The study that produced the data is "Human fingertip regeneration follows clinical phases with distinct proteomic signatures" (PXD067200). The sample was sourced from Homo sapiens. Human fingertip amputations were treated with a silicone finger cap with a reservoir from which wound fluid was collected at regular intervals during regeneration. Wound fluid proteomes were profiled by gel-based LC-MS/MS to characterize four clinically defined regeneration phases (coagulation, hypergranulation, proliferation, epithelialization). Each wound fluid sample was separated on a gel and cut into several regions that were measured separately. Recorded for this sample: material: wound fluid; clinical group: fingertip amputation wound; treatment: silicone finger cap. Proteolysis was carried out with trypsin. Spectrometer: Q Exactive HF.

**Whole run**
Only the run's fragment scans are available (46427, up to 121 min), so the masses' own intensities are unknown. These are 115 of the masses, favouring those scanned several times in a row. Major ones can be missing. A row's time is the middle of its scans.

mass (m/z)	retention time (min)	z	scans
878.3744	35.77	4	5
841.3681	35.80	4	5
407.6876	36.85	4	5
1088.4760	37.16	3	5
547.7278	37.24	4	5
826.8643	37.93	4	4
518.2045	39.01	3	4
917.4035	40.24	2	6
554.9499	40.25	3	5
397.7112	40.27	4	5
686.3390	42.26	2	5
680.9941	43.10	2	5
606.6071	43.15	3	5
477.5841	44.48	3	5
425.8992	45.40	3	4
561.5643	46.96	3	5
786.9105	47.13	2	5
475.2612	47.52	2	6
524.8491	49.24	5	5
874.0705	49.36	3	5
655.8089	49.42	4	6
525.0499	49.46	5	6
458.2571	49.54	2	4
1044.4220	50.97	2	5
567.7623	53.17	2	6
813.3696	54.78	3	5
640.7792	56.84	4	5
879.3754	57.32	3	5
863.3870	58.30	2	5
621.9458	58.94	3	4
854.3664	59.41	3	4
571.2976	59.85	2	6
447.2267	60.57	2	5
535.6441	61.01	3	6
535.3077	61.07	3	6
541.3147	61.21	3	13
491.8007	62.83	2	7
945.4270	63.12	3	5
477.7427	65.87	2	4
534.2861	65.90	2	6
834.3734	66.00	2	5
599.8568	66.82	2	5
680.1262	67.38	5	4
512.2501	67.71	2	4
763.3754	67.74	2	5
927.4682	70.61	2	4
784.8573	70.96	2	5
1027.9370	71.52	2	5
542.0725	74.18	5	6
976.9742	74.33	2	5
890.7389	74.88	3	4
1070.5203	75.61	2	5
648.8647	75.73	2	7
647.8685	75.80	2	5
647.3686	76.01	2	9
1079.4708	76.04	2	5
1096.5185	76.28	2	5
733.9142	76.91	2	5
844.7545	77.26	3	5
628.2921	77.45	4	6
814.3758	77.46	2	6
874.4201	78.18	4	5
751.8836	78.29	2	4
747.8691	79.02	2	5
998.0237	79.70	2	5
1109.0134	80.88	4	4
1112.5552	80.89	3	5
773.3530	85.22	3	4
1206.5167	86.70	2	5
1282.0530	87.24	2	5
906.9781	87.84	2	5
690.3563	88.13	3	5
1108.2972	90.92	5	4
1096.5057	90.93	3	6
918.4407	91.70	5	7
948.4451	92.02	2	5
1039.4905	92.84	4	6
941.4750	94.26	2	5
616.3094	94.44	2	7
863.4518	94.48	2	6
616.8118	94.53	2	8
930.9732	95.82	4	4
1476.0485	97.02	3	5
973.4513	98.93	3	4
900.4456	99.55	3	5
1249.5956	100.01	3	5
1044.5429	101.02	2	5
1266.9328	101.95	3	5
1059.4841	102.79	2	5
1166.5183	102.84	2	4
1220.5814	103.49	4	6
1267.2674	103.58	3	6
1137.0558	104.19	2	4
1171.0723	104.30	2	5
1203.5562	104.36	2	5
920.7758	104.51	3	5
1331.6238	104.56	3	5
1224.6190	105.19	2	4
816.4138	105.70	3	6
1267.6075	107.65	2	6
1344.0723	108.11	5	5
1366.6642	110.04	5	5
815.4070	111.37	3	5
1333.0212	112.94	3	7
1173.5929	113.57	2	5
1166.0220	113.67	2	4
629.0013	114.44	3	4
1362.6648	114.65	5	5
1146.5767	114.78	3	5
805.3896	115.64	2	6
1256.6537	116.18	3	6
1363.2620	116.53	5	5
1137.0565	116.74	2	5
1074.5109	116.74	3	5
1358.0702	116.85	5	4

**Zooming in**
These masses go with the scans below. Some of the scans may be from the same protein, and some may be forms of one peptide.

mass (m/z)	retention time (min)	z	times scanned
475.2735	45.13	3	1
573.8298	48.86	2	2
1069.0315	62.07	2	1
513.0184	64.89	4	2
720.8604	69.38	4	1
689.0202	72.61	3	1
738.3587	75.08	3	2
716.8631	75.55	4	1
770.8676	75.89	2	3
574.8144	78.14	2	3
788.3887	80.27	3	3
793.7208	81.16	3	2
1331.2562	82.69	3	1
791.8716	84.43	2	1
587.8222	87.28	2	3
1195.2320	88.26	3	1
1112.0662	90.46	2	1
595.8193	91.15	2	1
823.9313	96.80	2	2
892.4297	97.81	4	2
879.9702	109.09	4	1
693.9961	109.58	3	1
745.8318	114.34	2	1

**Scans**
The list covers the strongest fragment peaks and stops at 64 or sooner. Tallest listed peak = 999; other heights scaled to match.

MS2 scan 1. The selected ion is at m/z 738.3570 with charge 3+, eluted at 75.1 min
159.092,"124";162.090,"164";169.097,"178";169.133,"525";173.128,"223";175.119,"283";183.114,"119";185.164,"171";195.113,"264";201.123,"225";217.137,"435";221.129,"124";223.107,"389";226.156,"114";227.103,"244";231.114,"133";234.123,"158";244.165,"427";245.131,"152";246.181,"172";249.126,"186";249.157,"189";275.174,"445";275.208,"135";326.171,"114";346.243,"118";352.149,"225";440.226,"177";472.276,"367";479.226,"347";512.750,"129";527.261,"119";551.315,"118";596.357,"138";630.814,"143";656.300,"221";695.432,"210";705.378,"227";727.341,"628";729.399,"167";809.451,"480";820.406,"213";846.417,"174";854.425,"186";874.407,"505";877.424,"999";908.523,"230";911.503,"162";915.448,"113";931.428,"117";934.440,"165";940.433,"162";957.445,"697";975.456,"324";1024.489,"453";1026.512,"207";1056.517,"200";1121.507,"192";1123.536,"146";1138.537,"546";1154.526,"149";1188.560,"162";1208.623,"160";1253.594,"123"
Best candidate: unidentified

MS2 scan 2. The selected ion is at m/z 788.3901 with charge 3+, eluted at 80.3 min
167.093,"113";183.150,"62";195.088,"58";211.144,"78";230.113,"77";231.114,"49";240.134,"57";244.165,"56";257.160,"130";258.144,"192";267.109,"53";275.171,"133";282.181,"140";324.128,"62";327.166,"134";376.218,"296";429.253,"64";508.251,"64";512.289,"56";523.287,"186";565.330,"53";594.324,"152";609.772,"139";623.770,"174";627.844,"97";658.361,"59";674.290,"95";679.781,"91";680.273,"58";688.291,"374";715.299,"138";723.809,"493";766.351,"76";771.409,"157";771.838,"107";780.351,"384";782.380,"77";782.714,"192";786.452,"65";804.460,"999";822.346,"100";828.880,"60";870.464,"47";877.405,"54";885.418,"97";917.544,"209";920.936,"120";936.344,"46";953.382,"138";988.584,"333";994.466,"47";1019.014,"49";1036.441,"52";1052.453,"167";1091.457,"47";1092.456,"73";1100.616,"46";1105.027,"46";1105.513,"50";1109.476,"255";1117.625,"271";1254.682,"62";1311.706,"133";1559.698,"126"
Best candidate: (+26.02)-KGDTFSC(+57.02)MVGHEALPLAFTQK
Estimated confidence: 90%
Marked peaks:
y(2)	275.171
y(3)	376.218
y(4)	523.287
y(5)	594.324
y(7)	804.460
y(8)	917.544
y(9)	988.584
y(10)	1117.625
y(11)	1254.682
y(11)++	627.844
y(12)	1311.706
y(14)++	771.409
y(20)++	1105.027
b(3)	327.166
b(7)	822.346
b(8)	953.382
b(9)	1052.453
b(10)	1109.476
b(11)++	623.770
b(12)++	688.291
b(13)++	723.809
b(14)	1559.698
b(14)++	780.351
b(15)++	828.880
b(16)++	885.418
b(17)++	920.936
b(18)++	994.466
y(2)-H2O	257.160
y(2)-NH3	258.144
y(7)-H2O	786.452
b(10)-H2O	1091.457
b(10)-NH3	1092.456
b(12)-NH3++	679.781
b(13)-NH3++	715.299
b(14)-NH3++	771.838
p-H2O+++	782.380
p-NH3+++	782.714
int. GH-CO	167.093
int. LP-CO	183.150
int. GH	195.088
int. LP	211.144
int. TQ	230.113
int. MV	231.114
int. HE	267.109
int. ALP	282.181
int. GHE	324.128

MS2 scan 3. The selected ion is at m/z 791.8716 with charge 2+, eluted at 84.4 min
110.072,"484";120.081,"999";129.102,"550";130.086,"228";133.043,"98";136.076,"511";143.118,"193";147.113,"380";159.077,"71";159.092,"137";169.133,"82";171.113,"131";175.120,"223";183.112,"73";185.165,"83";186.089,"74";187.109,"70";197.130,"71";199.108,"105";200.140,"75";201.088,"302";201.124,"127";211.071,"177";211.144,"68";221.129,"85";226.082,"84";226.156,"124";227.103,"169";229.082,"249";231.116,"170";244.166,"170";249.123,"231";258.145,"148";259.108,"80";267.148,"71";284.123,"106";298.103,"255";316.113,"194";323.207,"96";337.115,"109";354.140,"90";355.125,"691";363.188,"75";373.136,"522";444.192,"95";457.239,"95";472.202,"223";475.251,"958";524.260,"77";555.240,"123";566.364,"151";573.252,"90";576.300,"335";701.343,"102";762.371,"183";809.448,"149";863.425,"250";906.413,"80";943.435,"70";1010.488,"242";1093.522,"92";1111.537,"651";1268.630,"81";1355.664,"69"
Best candidate: (+42.01)-DASGVTFTWTPSSGK
Estimated confidence: 90%
Marked peaks:
y(1)	147.113
y(5)	475.251
y(6)	576.300
y(7)	762.371
y(8)	863.425
y(9)	1010.488
y(10)	1111.537
b(2)	229.082
b(3)	316.113
b(4)	373.136
b(5)	472.202
b(6)	573.252
y(1)-H2O	129.102
y(1)-NH3	130.086
y(2)-NH3	187.109
y(5)-H2O	457.239
y(10)-H2O	1093.522
b(2)-H2O	211.071
b(3)-H2O	298.103
b(4)-H2O	355.125
b(6)-H2O	555.240
a(2)	201.088
int. AS	159.077
int. TP-CO	171.113
int. VT-H2O	183.112
int. TP	199.108
int. VT	201.124
int. TF-CO	221.129
int. TF	249.123
int. GVT	258.145
imm. F	120.081
imm. W	159.092

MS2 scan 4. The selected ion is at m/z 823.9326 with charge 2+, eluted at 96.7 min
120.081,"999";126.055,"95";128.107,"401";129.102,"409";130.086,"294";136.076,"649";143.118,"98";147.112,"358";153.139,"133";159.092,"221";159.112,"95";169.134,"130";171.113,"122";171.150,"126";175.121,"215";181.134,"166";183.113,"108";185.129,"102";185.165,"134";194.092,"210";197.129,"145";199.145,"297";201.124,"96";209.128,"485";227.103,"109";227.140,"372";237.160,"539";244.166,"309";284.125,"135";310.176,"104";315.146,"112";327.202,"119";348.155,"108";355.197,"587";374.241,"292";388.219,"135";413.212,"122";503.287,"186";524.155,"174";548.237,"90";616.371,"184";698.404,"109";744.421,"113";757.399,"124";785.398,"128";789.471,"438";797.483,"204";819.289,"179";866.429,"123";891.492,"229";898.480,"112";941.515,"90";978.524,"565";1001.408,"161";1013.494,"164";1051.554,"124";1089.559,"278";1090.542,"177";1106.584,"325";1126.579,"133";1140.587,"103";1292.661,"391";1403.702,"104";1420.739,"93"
Best candidate: (+42.01)-IAQWQSFQLEGGLK
Estimated confidence: 85%
Marked peaks:
y(1)	147.112
y(4)	374.241
y(5)	503.287
y(6)	616.371
y(7)	744.421
y(8)	891.492
y(9)	978.524
y(10)	1106.584
y(11)	1292.661
y(12)	1420.739
b(2)	227.140
b(3)	355.197
y(1)-H2O	129.102
y(1)-NH3	130.086
y(10)-NH3	1089.559
y(12)-NH3	1403.702
b(2)-H2O	209.128
b(8)-H2O	1013.494
b(9)-H2O	1126.579
a(1)	128.107
a(2)	199.145
a(3)	327.202
int. GL-CO	143.118
int. GL	171.113
int. QW	315.146
imm. F	120.081
imm. W	159.092

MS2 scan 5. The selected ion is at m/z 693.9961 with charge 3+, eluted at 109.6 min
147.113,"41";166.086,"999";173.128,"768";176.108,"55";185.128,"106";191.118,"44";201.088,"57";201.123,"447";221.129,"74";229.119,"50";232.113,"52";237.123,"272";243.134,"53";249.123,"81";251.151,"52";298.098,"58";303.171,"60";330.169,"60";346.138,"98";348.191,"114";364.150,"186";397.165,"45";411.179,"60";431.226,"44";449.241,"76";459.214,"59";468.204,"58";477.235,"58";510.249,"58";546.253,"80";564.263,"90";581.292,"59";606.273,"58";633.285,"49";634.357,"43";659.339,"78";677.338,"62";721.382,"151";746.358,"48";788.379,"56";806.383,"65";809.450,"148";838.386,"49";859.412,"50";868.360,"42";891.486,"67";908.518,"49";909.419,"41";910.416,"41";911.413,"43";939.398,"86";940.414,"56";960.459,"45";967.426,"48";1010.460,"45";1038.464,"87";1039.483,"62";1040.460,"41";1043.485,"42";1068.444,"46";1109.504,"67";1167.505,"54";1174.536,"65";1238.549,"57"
Best candidate: SLFTDLEAENDVLHC(+57.02)VAF
Estimated confidence: 99%
Marked peaks:
y(1)	166.086
y(2)	237.123
y(5)	633.285
y(6)	746.358
y(8)	960.459
y(16)++	940.414
b(2)	201.123
b(3)	348.191
b(4)	449.241
b(5)	564.263
b(6)	677.338
b(7)	806.383
b(4)-H2O	431.226
b(5)-H2O	546.253
b(6)-H2O	659.339
b(7)-H2O	788.379
b(8)-H2O	859.412
a(2)	173.128
int. EA	201.088
int. FT-CO	221.129
int. DL	229.119
int. LE	243.134
int. FT	249.123
int. LH	251.151
int. HC(+57.02)	298.098
int. FTD-H2O	346.138
int. FTD	364.150
int. HC(+57.02)V	397.165
int. LHC(+57.02)	411.179
int. HC(+57.02)VA	468.204
int. LFTD	477.235
int. VLHC(+57.02)	510.249

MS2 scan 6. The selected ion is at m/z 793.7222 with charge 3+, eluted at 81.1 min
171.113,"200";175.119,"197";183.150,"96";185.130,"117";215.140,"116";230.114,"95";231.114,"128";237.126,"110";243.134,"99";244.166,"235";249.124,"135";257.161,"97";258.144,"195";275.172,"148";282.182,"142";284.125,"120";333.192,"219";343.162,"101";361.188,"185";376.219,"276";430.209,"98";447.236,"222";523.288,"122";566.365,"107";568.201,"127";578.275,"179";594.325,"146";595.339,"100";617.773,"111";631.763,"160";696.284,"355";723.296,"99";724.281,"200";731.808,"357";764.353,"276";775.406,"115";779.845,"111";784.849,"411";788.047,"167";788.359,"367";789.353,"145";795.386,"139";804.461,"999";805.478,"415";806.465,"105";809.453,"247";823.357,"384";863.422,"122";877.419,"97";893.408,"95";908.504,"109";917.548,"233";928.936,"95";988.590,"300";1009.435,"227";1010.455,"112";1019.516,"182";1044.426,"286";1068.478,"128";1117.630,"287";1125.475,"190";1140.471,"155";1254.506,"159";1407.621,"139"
Compared with scan 2, the neutral mass is about 16.00 Da heavier. Recurring here: scan 2's y(2), y(3), y(4), y(5), y(7), y(8), y(9) and y(10). Shifted by that mass, divided by the ion's charge: that scan's b(3) to 343.162, b(10) to 1125.475, b(11)++ to 631.763, b(12)++ to 696.284, b(13)++ to 731.808.
Best candidate: (+42.01)-KGDTFSC(+57.02)MVGHEALPLAFTQK
Estimated confidence: 90%
Marked peaks:
y(2)	275.172
y(3)	376.219
y(4)	523.288
y(5)	594.325
y(7)	804.461
y(8)	917.548
y(9)	988.590
y(10)	1117.630
b(1)	171.113
b(3)	343.162
b(10)	1125.475
b(11)++	631.763
b(12)++	696.284
b(13)++	731.808
b(14)++	788.359
b(16)++	893.408
b(17)++	928.936
y(2)-H2O	257.161
y(2)-NH3	258.144
b(13)-NH3++	723.296
b(14)-NH3++	779.845
p-NH3+++	788.047
int. AL	185.130
int. TQ	230.114
int. MV	231.114
int. TF	249.124
int. ALP	282.182

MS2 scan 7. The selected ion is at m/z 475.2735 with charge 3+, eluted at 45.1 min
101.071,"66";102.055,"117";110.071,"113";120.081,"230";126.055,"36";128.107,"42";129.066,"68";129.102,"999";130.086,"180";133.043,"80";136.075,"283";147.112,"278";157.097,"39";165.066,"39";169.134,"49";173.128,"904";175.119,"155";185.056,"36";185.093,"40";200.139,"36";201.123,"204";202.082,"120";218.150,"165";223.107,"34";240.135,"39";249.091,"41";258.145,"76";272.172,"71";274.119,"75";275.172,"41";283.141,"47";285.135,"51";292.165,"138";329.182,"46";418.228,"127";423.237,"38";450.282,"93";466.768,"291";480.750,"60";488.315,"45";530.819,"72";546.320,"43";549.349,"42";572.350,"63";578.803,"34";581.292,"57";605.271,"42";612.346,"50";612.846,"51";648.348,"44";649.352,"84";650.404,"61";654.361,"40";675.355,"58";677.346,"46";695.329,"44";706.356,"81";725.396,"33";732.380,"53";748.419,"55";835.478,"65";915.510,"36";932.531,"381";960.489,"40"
Best candidate: SIYKPGQTVKFR
Estimated confidence: 99%
Marked peaks:
y(1)	175.119
y(3)	450.282
y(4)	549.349
y(5)	650.404
y(7)	835.478
y(8)	932.531
y(8)++	466.768
y(9)++	530.819
y(10)++	612.346
b(2)	201.123
y(8)-NH3	915.510
a(2)	173.128
int. PGQ	283.141
int. QTV	329.182
imm. Q	101.071
imm. F	120.081
imm. Y	136.075
y(10)++ M+1	612.846

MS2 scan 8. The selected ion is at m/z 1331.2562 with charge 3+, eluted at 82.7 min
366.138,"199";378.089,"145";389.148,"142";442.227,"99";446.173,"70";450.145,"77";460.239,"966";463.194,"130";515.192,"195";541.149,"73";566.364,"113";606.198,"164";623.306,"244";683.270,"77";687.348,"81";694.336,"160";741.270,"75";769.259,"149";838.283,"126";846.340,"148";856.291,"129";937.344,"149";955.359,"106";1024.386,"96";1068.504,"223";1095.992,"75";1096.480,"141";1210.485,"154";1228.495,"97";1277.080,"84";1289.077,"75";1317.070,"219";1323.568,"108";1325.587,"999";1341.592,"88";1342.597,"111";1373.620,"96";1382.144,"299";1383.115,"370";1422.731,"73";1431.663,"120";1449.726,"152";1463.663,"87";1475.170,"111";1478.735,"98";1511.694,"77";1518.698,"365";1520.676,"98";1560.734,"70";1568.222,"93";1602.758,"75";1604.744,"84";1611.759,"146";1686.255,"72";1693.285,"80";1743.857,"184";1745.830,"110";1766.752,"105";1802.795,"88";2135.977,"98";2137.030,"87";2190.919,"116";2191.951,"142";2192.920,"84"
Best candidate: no confident match

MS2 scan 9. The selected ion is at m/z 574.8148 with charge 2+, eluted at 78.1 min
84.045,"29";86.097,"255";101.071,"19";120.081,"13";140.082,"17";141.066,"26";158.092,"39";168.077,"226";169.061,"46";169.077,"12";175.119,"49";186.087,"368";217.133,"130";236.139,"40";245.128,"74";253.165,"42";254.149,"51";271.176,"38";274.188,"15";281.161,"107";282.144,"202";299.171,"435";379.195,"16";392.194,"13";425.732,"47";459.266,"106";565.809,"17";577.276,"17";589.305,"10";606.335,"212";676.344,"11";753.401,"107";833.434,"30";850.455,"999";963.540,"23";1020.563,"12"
Best candidate: QGIPFFGQVR
Estimated confidence: 99%
Marked peaks:
y(1)	175.119
y(2)	274.188
y(4)	459.266
y(5)	606.335
y(6)	753.401
y(7)	850.455
y(7)++	425.732
y(8)	963.540
y(9)	1020.563
b(2)	186.087
b(3)	299.171
y(5)-NH3	589.305
y(7)-NH3	833.434
b(2)-H2O	168.077
b(2)-NH3	169.061
b(3)-H2O	281.161
b(3)-NH3	282.144
b(4)-NH3	379.195
a(1)	101.071
a(2)	158.092
a(3)	271.176
p-H2O++	565.809
int. PF-CO	217.133
int. PF	245.128
int. PFF	392.194
int. PFFGQ	577.276
int. PFFGQV	676.344
imm. Q-NH3	84.045
imm. L/I	86.097
imm. F	120.081

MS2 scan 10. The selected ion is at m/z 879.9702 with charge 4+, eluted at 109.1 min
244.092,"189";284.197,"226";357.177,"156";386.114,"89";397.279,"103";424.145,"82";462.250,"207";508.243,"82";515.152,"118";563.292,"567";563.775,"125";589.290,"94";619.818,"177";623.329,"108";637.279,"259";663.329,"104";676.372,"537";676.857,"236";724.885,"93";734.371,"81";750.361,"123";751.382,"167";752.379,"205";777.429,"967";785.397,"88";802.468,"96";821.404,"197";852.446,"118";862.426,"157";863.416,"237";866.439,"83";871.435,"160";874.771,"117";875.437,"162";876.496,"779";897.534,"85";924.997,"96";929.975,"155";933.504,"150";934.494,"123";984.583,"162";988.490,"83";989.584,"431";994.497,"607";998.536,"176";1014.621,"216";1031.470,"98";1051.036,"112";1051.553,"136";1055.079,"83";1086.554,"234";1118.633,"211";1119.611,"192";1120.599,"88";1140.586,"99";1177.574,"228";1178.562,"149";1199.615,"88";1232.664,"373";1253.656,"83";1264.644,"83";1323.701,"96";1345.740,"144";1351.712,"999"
Best candidate: SGNTFRPEVHLLPPPSEELALNELVTLTCLAR
Estimated confidence: 99%
Marked peaks:
y(4)	462.250
y(5)	563.292
y(6)	676.372
y(7)	777.429
y(8)	876.496
y(9)	989.584
y(10)	1118.633
y(11)	1232.664
y(12)	1345.740
b(6)	663.329
b(9)	988.490
b(11)++	619.818
b(12)	1351.712
b(13)++	724.885
b(17)++	929.975
b(18)++	994.497
b(19)++	1051.036
b(20)++	1086.554
b(23)++	1264.644
int. NE	244.092
int. LNE	357.177
int. PPPSE	508.243
int. PPPSEE	637.279

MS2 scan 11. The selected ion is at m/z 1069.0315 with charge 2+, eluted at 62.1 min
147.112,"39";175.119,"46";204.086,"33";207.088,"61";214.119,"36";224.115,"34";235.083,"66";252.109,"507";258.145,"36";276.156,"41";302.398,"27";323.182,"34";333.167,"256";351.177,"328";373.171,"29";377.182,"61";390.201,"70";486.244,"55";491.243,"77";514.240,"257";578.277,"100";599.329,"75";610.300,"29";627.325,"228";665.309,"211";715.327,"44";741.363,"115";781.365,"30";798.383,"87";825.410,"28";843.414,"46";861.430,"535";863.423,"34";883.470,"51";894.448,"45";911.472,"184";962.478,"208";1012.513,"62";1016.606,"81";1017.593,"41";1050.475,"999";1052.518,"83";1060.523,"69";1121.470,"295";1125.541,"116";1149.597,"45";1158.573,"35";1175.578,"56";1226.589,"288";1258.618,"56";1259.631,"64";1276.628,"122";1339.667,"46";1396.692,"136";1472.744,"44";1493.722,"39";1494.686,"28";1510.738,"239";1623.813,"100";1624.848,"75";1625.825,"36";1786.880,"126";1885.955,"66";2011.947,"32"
Best candidate: HNVYINGITYTPVSSTNEK
Estimated confidence: 98%
Marked peaks:
y(1)	147.112
y(2)	276.156
y(3)	390.201
y(4)	491.243
y(5)	578.277
y(6)	665.309
y(8)	861.430
y(9)	962.478
y(10)	1125.541
y(11)	1226.589
y(12)	1339.667
y(13)	1396.692
y(14)	1510.738
y(15)	1623.813
y(16)	1786.880
y(17)	1885.955
b(2)	252.109
b(3)	351.177
b(4)	514.240
b(5)	627.325
b(6)	741.363
b(7)	798.383
b(8)	911.472
b(9)	1012.513
b(10)	1175.578
b(11)	1276.628
b(13)	1472.744
y(2)-H2O	258.145
y(3)-NH3	373.171
y(8)-H2O	843.414
y(14)-NH3	1493.722
b(2)-NH3	235.083
b(3)-H2O	333.167
b(5)-NH3	610.300
b(7)-NH3	781.365
b(8)-NH3	894.448
b(11)-H2O	1258.618
a(2)	224.115
a(3)	323.182
a(4)	486.244
a(5)	599.329
p-NH3++	1060.523
int. NV	214.119
int. NVY	377.182
b(11)-H2O M+1	1259.631

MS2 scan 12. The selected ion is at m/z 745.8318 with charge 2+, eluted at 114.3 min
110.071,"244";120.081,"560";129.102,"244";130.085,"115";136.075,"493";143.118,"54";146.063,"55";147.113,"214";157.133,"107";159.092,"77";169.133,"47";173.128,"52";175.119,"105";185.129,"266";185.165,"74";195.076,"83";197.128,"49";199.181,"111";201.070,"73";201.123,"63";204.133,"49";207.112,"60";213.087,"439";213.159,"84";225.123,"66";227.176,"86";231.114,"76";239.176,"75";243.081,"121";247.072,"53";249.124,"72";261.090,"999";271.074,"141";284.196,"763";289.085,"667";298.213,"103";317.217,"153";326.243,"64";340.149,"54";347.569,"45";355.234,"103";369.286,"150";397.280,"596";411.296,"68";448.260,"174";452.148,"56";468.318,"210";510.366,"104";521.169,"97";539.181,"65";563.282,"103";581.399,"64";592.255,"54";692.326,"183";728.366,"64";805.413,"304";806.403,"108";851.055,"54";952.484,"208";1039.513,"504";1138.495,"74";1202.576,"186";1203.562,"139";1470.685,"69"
Best candidate: (+26.02)-DM(+15.99)YSFLEDMGLK
Estimated confidence: 80%
Marked peaks:
y(1)	147.113
y(3)	317.217
y(4)	448.260
y(5)	563.282
y(6)	692.326
y(7)	805.413
y(8)	952.484
y(9)	1039.513
y(10)	1202.576
b(2)	289.085
b(3)	452.148
b(4)	539.181
y(1)-H2O	129.102
y(1)-NH3	130.085
b(2)-H2O	271.074
b(4)-H2O	521.169
a(2)	261.090
imm. F	120.081
imm. Y	136.075

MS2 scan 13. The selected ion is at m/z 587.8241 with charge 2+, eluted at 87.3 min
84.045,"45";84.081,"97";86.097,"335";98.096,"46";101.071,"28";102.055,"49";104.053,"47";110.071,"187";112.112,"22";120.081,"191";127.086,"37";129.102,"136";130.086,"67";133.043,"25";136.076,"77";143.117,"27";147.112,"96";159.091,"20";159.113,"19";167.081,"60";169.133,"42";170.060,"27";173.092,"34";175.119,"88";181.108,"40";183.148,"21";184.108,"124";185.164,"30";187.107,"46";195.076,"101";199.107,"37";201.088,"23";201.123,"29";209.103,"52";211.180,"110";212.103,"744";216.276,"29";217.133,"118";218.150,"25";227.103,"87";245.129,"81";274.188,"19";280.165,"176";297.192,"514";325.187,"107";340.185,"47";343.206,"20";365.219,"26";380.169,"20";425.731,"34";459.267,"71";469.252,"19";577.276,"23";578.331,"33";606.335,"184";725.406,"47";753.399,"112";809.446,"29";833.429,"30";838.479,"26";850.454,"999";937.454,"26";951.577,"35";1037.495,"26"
Against scan 9, this peptide measures about 26.02 Da heavier. Recurring here: that scan's y(1), y(2), y(4), y(5), y(6), y(7) and y(7)++. Shifted by that mass: that scan's b(2) to 212.103, b(3) to 325.187.
Best candidate: (+26.02)-QGIPFFGQVR
Estimated confidence: 85%
Marked peaks:
y(1)	175.119
y(2)	274.188
y(4)	459.267
y(5)	606.335
y(6)	753.399
y(7)	850.454
y(7)++	425.731
b(2)	212.103
b(3)	325.187
y(7)-NH3	833.429
b(2)-NH3	195.076
a(1)	127.086
a(2)	184.108
a(3)	297.192
int. PF-CO	217.133
int. PF	245.129
int. PFFGQ	577.276
imm. Q-NH3	84.045
imm. L/I	86.097
imm. Q	101.071
imm. F	120.081

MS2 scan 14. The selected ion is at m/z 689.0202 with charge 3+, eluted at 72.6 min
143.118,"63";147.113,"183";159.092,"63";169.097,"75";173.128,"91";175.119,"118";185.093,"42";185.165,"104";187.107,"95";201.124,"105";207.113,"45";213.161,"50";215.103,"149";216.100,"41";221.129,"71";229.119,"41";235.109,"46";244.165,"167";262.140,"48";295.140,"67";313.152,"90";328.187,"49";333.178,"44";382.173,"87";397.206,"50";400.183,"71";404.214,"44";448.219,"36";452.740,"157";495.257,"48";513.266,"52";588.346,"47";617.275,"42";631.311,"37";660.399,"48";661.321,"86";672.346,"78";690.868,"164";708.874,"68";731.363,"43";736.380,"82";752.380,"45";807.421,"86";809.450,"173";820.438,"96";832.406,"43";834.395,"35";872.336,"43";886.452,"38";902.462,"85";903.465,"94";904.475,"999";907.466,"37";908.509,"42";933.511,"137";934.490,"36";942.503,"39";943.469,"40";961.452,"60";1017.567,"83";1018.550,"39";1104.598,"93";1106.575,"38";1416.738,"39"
Best candidate: VDLSFSPSQSLPASHAH(+15.99)LR
Estimated confidence: 40%
Other candidates: VDLSFSPSQSLPASH(+15.99)AHLR (35%)
Marked peaks (first sequence):
y(1)	175.119
y(3)++	221.129
y(6)	736.380
y(7)	807.421
y(7)++	404.214
y(8)	904.475
y(8)++	452.740
y(9)	1017.567
y(10)	1104.598
y(13)	1416.738
y(13)++	708.874
y(14)++	752.380
b(2)	215.103
b(3)	328.187
b(9)	961.452
y(8)-H2O	886.452
b(4)-H2O	397.206
b(6)-H2O	631.311
b(9)-H2O	943.469
a(2)	187.107
int. PA	169.097
int. LS-CO	173.128
int. SP	185.093
int. LS	201.124
int. SF-CO	207.113
int. DL	229.119
int. SF	235.109
int. PSQ-H2O	295.140
int. PSQ	313.152
int. SPSQ	400.183
int. PSQSL	513.266
int. PASHAH(+15.99)	617.275

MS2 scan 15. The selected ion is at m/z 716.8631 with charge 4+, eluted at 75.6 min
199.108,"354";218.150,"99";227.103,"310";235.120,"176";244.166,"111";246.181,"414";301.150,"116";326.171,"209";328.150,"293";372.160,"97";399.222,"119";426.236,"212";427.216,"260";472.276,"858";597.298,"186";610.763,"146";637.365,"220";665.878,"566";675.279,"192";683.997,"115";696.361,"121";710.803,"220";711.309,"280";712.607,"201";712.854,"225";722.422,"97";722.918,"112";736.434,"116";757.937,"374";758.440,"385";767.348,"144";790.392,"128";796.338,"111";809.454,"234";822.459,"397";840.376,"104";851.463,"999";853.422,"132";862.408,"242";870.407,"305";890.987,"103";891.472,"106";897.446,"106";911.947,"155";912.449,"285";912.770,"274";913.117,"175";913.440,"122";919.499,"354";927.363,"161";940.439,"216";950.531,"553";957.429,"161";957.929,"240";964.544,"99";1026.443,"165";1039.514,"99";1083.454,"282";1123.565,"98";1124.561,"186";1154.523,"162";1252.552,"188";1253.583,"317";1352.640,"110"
Best candidate: KGDTFSC(+57.02)MVGHEALPLAFTQK(+42.05)TIDR
Estimated confidence: 35%
Marked peaks:
y(12)++	722.918
y(13)++	758.440
y(24)+++	912.770
b(3)	301.150
b(7)	796.338
b(8)	927.363
b(9)	1026.443
b(10)	1083.454
b(11)++	610.763
b(12)++	675.279
b(13)++	710.803
b(14)++	767.348
b(24)+++	897.446
p-NH3++++	712.607
b(13)++ M+1	711.309
p-NH3++++ M+1	712.854

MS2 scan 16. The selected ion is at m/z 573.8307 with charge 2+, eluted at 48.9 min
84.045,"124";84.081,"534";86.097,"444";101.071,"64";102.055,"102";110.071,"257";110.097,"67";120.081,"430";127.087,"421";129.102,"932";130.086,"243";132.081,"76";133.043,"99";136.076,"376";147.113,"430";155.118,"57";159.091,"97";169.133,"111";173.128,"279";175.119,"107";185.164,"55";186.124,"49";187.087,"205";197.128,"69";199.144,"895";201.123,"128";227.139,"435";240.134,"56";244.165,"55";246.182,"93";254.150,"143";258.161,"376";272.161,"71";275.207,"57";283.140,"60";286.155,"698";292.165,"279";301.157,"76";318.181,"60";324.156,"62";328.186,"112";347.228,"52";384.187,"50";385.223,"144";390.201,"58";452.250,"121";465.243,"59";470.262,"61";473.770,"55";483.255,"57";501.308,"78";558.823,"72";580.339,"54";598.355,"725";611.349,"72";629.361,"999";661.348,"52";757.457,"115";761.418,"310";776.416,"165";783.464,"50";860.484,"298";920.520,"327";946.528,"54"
Best candidate: (+26.02)-SIYKPGQTVK
Estimated confidence: 85%
Marked peaks:
y(1)	147.113
y(2)	246.182
y(3)	347.228
y(6)	629.361
y(7)	757.457
y(8)	920.520
b(2)	227.139
b(3)	390.201
y(1)-H2O	129.102
y(1)-NH3	130.086
y(6)-H2O	611.349
y(8)-NH3++	452.250
a(2)	199.144
int. PGQ	283.140
int. PGQT	384.187
int. PGQTV	483.255
imm. Q-NH3	84.045
imm. K-NH3	84.081
imm. L/I	86.097
imm. Q	101.071
imm. Y	136.076

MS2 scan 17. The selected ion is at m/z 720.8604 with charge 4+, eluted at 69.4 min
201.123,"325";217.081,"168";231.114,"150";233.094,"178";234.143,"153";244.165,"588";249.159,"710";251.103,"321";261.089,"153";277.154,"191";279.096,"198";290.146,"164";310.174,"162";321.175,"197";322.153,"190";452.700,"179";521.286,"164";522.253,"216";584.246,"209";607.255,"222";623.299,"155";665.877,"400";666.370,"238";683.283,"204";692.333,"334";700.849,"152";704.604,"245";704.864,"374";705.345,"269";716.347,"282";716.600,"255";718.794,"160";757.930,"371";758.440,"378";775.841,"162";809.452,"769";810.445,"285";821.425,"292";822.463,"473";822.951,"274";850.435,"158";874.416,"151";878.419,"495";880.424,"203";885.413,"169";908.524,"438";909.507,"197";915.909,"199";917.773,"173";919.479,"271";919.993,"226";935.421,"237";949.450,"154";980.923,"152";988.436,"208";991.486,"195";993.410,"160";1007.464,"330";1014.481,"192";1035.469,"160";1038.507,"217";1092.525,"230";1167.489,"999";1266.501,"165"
Best candidate: no reliable match

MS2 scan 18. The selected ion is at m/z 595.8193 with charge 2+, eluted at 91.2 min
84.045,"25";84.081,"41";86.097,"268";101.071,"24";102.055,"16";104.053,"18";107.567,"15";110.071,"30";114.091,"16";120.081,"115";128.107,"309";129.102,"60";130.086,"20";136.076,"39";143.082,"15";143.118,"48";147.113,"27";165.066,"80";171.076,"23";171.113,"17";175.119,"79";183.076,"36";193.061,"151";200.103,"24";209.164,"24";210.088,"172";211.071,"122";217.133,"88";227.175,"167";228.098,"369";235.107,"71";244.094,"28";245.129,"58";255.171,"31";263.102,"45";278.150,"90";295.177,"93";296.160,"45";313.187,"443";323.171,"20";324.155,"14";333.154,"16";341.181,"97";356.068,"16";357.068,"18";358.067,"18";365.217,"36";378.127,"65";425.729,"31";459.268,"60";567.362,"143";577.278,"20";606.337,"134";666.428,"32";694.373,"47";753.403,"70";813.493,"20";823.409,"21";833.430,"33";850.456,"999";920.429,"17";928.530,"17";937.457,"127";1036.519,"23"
Relative to scan 9, the neutral mass is about 42.01 Da heavier. Shared peaks include that scan's y(1), y(4), y(5), y(6), y(7) and y(7)++. Moved by the same mass: that scan's b(2) to 228.098, b(3) to 341.181.
Best candidate: (+42.01)-QGIPFFGQVR
Estimated confidence: 80%
Marked peaks:
y(1)	175.119
y(4)	459.268
y(5)	606.337
y(6)	753.403
y(7)	850.456
y(7)++	425.729
b(1)	171.076
b(2)	228.098
b(3)	341.181
y(7)-NH3	833.430
b(2)-H2O	210.088
b(2)-NH3	211.071
b(3)-H2O	323.171
b(3)-NH3	324.155
a(1)	143.082
a(2)	200.103
a(3)	313.187
int. GI-CO	143.118
int. GI	171.113
int. PF-CO	217.133
int. PF	245.129
int. FGQ	333.154
int. PFFGQ	577.278
imm. Q-NH3	84.045
imm. L/I	86.097
imm. Q	101.071
imm. F	120.081

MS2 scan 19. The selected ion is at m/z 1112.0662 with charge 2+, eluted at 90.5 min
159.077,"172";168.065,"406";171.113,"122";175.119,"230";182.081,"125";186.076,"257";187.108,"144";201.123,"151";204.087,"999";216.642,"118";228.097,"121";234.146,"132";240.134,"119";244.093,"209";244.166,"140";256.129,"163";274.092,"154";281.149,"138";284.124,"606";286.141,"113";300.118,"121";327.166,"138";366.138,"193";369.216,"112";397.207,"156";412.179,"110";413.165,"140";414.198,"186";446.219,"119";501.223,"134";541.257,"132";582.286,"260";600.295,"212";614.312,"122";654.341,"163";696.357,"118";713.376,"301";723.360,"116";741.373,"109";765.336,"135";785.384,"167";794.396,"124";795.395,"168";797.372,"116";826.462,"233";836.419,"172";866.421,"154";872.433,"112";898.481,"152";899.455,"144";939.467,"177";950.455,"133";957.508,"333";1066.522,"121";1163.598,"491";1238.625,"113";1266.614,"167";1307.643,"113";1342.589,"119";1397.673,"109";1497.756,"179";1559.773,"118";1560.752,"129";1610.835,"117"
Best candidate: AVDQSVLLMKPDAELSASSVY
Estimated confidence: 99%
Marked peaks:
y(1)	182.081
y(2)	281.149
y(12)	1266.614
y(13)	1397.673
b(2)	171.113
b(3)	286.141
b(4)	414.198
b(5)	501.223
b(6)	600.295
b(7)	713.376
b(8)	826.462
b(9)	957.508
b(14)	1497.756
b(15)	1610.835
b(6)-H2O	582.286
b(7)-NH3	696.357
int. PDA	284.124
int. PDAE	413.165

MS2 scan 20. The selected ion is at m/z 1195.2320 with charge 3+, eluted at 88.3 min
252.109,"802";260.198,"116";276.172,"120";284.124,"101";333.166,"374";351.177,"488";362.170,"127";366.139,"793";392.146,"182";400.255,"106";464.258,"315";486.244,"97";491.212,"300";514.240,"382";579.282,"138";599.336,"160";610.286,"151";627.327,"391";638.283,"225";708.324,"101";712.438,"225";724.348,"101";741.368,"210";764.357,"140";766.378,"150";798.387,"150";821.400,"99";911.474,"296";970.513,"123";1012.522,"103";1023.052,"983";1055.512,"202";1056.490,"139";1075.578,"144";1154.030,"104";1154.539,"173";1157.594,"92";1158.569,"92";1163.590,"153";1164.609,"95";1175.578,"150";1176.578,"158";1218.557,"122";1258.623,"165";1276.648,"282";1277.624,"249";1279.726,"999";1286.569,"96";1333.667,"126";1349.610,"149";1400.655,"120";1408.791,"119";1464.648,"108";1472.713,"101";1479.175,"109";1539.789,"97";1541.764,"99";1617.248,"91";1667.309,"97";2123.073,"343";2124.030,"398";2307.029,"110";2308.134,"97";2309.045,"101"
Best candidate: HNVYINGITYTPVSSTNEKDMYSFLEDM(+15.99)GLK as its M+1 isotope
Estimated confidence: 50%
Other candidates: HNVYINGITYTPVSSTN(+0.98)EKDMYSFLEDM(+15.99)GLK (35%)
Marked peaks (first sequence):
y(2)	260.198
y(4)	464.258
y(5)	579.282
y(6)	708.324
y(7)	821.400
y(9)	1055.512
y(10)	1218.557
y(11)	1349.610
y(12)	1464.648
y(20)	2307.029
y(20)++	1154.030
b(2)	252.109
b(3)	351.177
b(4)	514.240
b(5)	627.327
b(6)	741.368
b(7)	798.387
b(8)	911.474
b(9)	1012.522
b(10)	1175.578
b(11)	1276.648
y(4)-CH4SO	400.255
b(3)-H2O	333.166
b(6)-NH3	724.348
b(10)-H2O	1157.594
b(10)-NH3	1158.569
b(11)-H2O	1258.623
b(14)-H2O	1541.764
a(4)	486.244
int. YTP	362.170
y(20)++ M+1	1154.539
b(10) M+1	1176.578

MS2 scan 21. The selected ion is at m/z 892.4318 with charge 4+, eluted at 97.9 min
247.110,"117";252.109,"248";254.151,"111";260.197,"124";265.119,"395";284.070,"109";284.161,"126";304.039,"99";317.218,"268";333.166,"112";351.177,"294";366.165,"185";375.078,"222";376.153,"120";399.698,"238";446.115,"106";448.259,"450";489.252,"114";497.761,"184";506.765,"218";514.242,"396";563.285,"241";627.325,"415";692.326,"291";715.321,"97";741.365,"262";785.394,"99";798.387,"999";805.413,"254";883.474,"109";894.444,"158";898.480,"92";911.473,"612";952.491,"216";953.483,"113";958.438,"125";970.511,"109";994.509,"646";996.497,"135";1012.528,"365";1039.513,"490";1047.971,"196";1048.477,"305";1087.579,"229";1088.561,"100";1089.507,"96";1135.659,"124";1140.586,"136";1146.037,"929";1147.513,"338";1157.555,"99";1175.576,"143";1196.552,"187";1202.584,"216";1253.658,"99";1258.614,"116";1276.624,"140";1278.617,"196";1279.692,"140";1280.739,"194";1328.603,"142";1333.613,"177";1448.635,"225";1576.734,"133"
Relative to scan 11, this peptide measures about 1429.65 Da heavier. Recurring here: that scan's b(4), b(5), b(6), b(7), b(8), b(9), b(10) and b(11). Moved by the same mass: that scan's y(1) to 1576.734 (y(13) here).
Best candidate: HNVYINGITYTPVSSTNEKDMYSFLEDMGLK
Estimated confidence: 90%
Marked peaks:
y(2)	260.197
y(3)	317.218
y(4)	448.259
y(5)	563.285
y(6)	692.326
y(7)	805.413
y(8)	952.491
y(9)	1039.513
y(10)	1202.584
y(11)	1333.613
y(12)	1448.635
y(13)	1576.734
y(18)++	1047.971
y(20)++	1146.037
y(21)++	1196.552
y(23)++	1328.603
b(2)	252.109
b(3)	351.177
b(4)	514.242
b(5)	627.325
b(6)	741.365
b(7)	798.387
b(7)++	399.698
b(8)	911.473
b(9)	1012.528
b(9)++	506.765
b(10)	1175.576
b(11)	1276.624
b(3)-H2O	333.166
b(8)-NH3	894.444
b(9)-H2O	994.509
b(9)-H2O++	497.761
b(11)-H2O	1258.614
a(8)	883.474
int. TY	265.119
int. PVS	284.161
int. TYT	366.165
y(18)++ M+1	1048.477
Likely interfering peptide: RMPC(+57.02)AEDYLSVVLNQLC(+57.02)VLHEK (3+, m/z 892.11): y(6) 785.394, y(7) 898.480, y(9) 1140.586, y(10) 1253.658

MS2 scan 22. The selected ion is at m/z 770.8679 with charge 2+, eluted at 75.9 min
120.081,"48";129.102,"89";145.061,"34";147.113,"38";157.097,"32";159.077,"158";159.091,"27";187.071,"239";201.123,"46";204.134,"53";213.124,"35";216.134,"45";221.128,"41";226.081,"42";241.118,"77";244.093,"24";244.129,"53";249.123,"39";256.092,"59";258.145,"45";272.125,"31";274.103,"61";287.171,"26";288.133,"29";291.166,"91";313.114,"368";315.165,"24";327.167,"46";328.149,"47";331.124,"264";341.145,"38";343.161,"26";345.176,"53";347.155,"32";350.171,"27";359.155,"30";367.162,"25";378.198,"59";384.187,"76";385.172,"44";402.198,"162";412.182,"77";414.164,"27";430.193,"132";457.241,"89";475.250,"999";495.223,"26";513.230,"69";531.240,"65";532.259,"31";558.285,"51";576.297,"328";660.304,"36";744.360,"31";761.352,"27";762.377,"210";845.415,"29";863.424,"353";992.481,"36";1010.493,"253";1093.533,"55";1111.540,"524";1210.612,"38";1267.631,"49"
Against scan 3, the neutral mass is about 42.01 Da lighter. Recurring here: that scan's y(1), y(5), y(6), y(7), y(8), y(9) and y(10). Moved by the same mass: scan 3's b(2) to 187.071, b(3) to 274.103, b(4) to 331.124, b(5) to 430.193, b(6) to 531.240.
Best candidate: DASGVTFTWTPSSGK
Estimated confidence: 99%
Marked peaks:
y(1)	147.113
y(2)	204.134
y(3)	291.166
y(4)	378.198
y(5)	475.250
y(6)	576.297
y(7)	762.377
y(8)	863.424
y(9)	1010.493
y(10)	1111.540
y(11)	1210.612
y(12)	1267.631
b(2)	187.071
b(3)	274.103
b(4)	331.124
b(5)	430.193
b(6)	531.240
y(1)-H2O	129.102
y(5)-H2O	457.241
y(6)-H2O	558.285
y(7)-H2O	744.360
y(8)-H2O	845.415
y(9)-H2O	992.481
y(10)-H2O	1093.533
b(3)-H2O	256.092
b(4)-H2O	313.114
b(5)-H2O	412.182
b(6)-H2O	513.230
b(7)-H2O	660.304
b(8)-H2O	761.352
a(2)	159.077
a(5)	402.198
int. SG	145.061
int. GV	157.097
int. VT	201.123
int. TF-CO	221.128
int. SGV	244.129
int. TF	249.123
int. GVT	258.145
int. PSS	272.125
int. TW	288.133
int. ASGV	315.165
int. SGVT	345.176
int. TFT	350.171
imm. F	120.081
imm. W	159.091

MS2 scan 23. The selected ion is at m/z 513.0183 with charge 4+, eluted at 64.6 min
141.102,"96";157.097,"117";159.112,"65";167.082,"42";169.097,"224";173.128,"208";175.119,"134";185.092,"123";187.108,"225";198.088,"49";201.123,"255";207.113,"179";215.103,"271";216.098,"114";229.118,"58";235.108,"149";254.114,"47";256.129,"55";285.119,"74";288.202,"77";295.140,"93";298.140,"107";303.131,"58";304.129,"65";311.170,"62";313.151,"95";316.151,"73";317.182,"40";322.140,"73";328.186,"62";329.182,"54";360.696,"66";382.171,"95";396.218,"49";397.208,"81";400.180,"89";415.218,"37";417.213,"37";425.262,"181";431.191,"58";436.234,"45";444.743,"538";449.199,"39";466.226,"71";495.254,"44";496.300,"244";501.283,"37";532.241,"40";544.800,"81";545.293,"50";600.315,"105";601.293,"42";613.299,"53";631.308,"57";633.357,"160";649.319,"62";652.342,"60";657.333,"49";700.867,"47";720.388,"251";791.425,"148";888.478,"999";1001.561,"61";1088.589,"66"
Best candidate: VDLSFSPSQSLPASHAHLR
Estimated confidence: 99%
Marked peaks:
y(1)	175.119
y(2)	288.202
y(3)	425.262
y(4)	496.300
y(5)	633.357
y(5)++	317.182
y(6)	720.388
y(6)++	360.696
y(7)	791.425
y(7)++	396.218
y(8)	888.478
y(8)++	444.743
y(9)	1001.561
y(9)++	501.283
y(10)	1088.589
y(10)++	544.800
y(12)++	652.342
y(13)++	700.867
b(2)	215.103
b(3)	328.186
b(4)	415.218
b(6)	649.319
y(8)-NH3++	436.234
y(11)-NH3++	600.315
b(4)-H2O	397.208
b(6)-H2O	631.308
a(2)	187.108
int. PA-CO	141.102
int. SP-CO	157.097
int. SP-H2O	167.082
int. PA	169.097
int. LS-CO	173.128
int. SP	185.092
int. SQ-H2O	198.088
int. LS	201.123
int. SF-CO	207.113
int. SQ	216.098
int. DL	229.118
int. SF	235.108
int. PAS	256.129
int. SQS-H2O	285.119
int. PSQ-H2O	295.140
int. DLS-H2O	298.140
int. SQS	303.131
int. SFS-H2O	304.129
int. QSL-H2O	311.170
int. PSQ	313.151
int. DLS	316.151
int. SFS	322.140
int. QSL	329.182
int. SPSQ	400.180

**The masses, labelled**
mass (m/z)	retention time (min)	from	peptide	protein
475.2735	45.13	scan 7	SIYKPGQTVKFR	A2M
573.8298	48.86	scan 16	(+26.02)-SIYKPGQTVK	A2M
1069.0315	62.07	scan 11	HNVYINGITYTPVSSTNEK	A2M
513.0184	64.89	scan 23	VDLSFSPSQSLPASHAHLR	A2M
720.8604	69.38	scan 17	no label	-
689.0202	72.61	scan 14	VDLSFSPSQSLPASHAH(+15.99)LR (only a guess)	A2M, if the peptide is right
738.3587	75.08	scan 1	no label	-
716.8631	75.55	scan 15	KGDTFSC(+57.02)MVGHEALPLAFTQK(+42.05)TIDR (only a guess)	IGHA1, if the peptide is right
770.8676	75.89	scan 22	DASGVTFTWTPSSGK	IGHA1
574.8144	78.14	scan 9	QGIPFFGQVR	A2M
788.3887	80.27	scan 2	(+26.02)-KGDTFSC(+57.02)MVGHEALPLAFTQK	IGHA1
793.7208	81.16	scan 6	(+42.01)-KGDTFSC(+57.02)MVGHEALPLAFTQK	IGHA1
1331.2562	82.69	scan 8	no label	-
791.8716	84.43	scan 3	(+42.01)-DASGVTFTWTPSSGK	IGHA1
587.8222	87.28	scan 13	(+26.02)-QGIPFFGQVR	A2M
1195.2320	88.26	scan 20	HNVYINGITYTPVSSTNEKDMYSFLEDM(+15.99)GLK as its M+1 isotope (uncertain)	A2M
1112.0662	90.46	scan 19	AVDQSVLLMKPDAELSASSVY	A2M
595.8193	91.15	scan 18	(+42.01)-QGIPFFGQVR (uncertain)	A2M, if the peptide is right
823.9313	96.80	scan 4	(+42.01)-IAQWQSFQLEGGLK	A2M
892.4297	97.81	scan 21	HNVYINGITYTPVSSTNEKDMYSFLEDMGLK	A2M
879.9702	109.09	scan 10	SGNTFRPEVHLLPPPSEELALNELVTLTCLAR	IGHA1 (or a close relative)
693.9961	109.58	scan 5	SLFTDLEAENDVLHC(+57.02)VAF	A2M
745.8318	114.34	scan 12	(+26.02)-DM(+15.99)YSFLEDMGLK (uncertain)	A2M, if the peptide is right

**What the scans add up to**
- Scans 2, 3, 6, 10 and 22: 3 peptides of Immunoglobulin heavy constant alpha 1 (IGHA1, P01876). These scans cover residues 154-168, 222-253 and 307-327 of its 398 residues. 1 of the peptides could also come from a close relative. Scan 15 may belong here too.
- Scans 4, 5, 7, 9, 11, 13, 16, 19, 20, 21 and 23: 9 peptides of Alpha-2-macroglobulin (A2M, P01023). These scans cover residues 72-89, 136-147, 175-188, 361-370, 568-586, 599-619 and 646-676 of its 1474 residues. Scans 12, 14 and 18 may belong here too.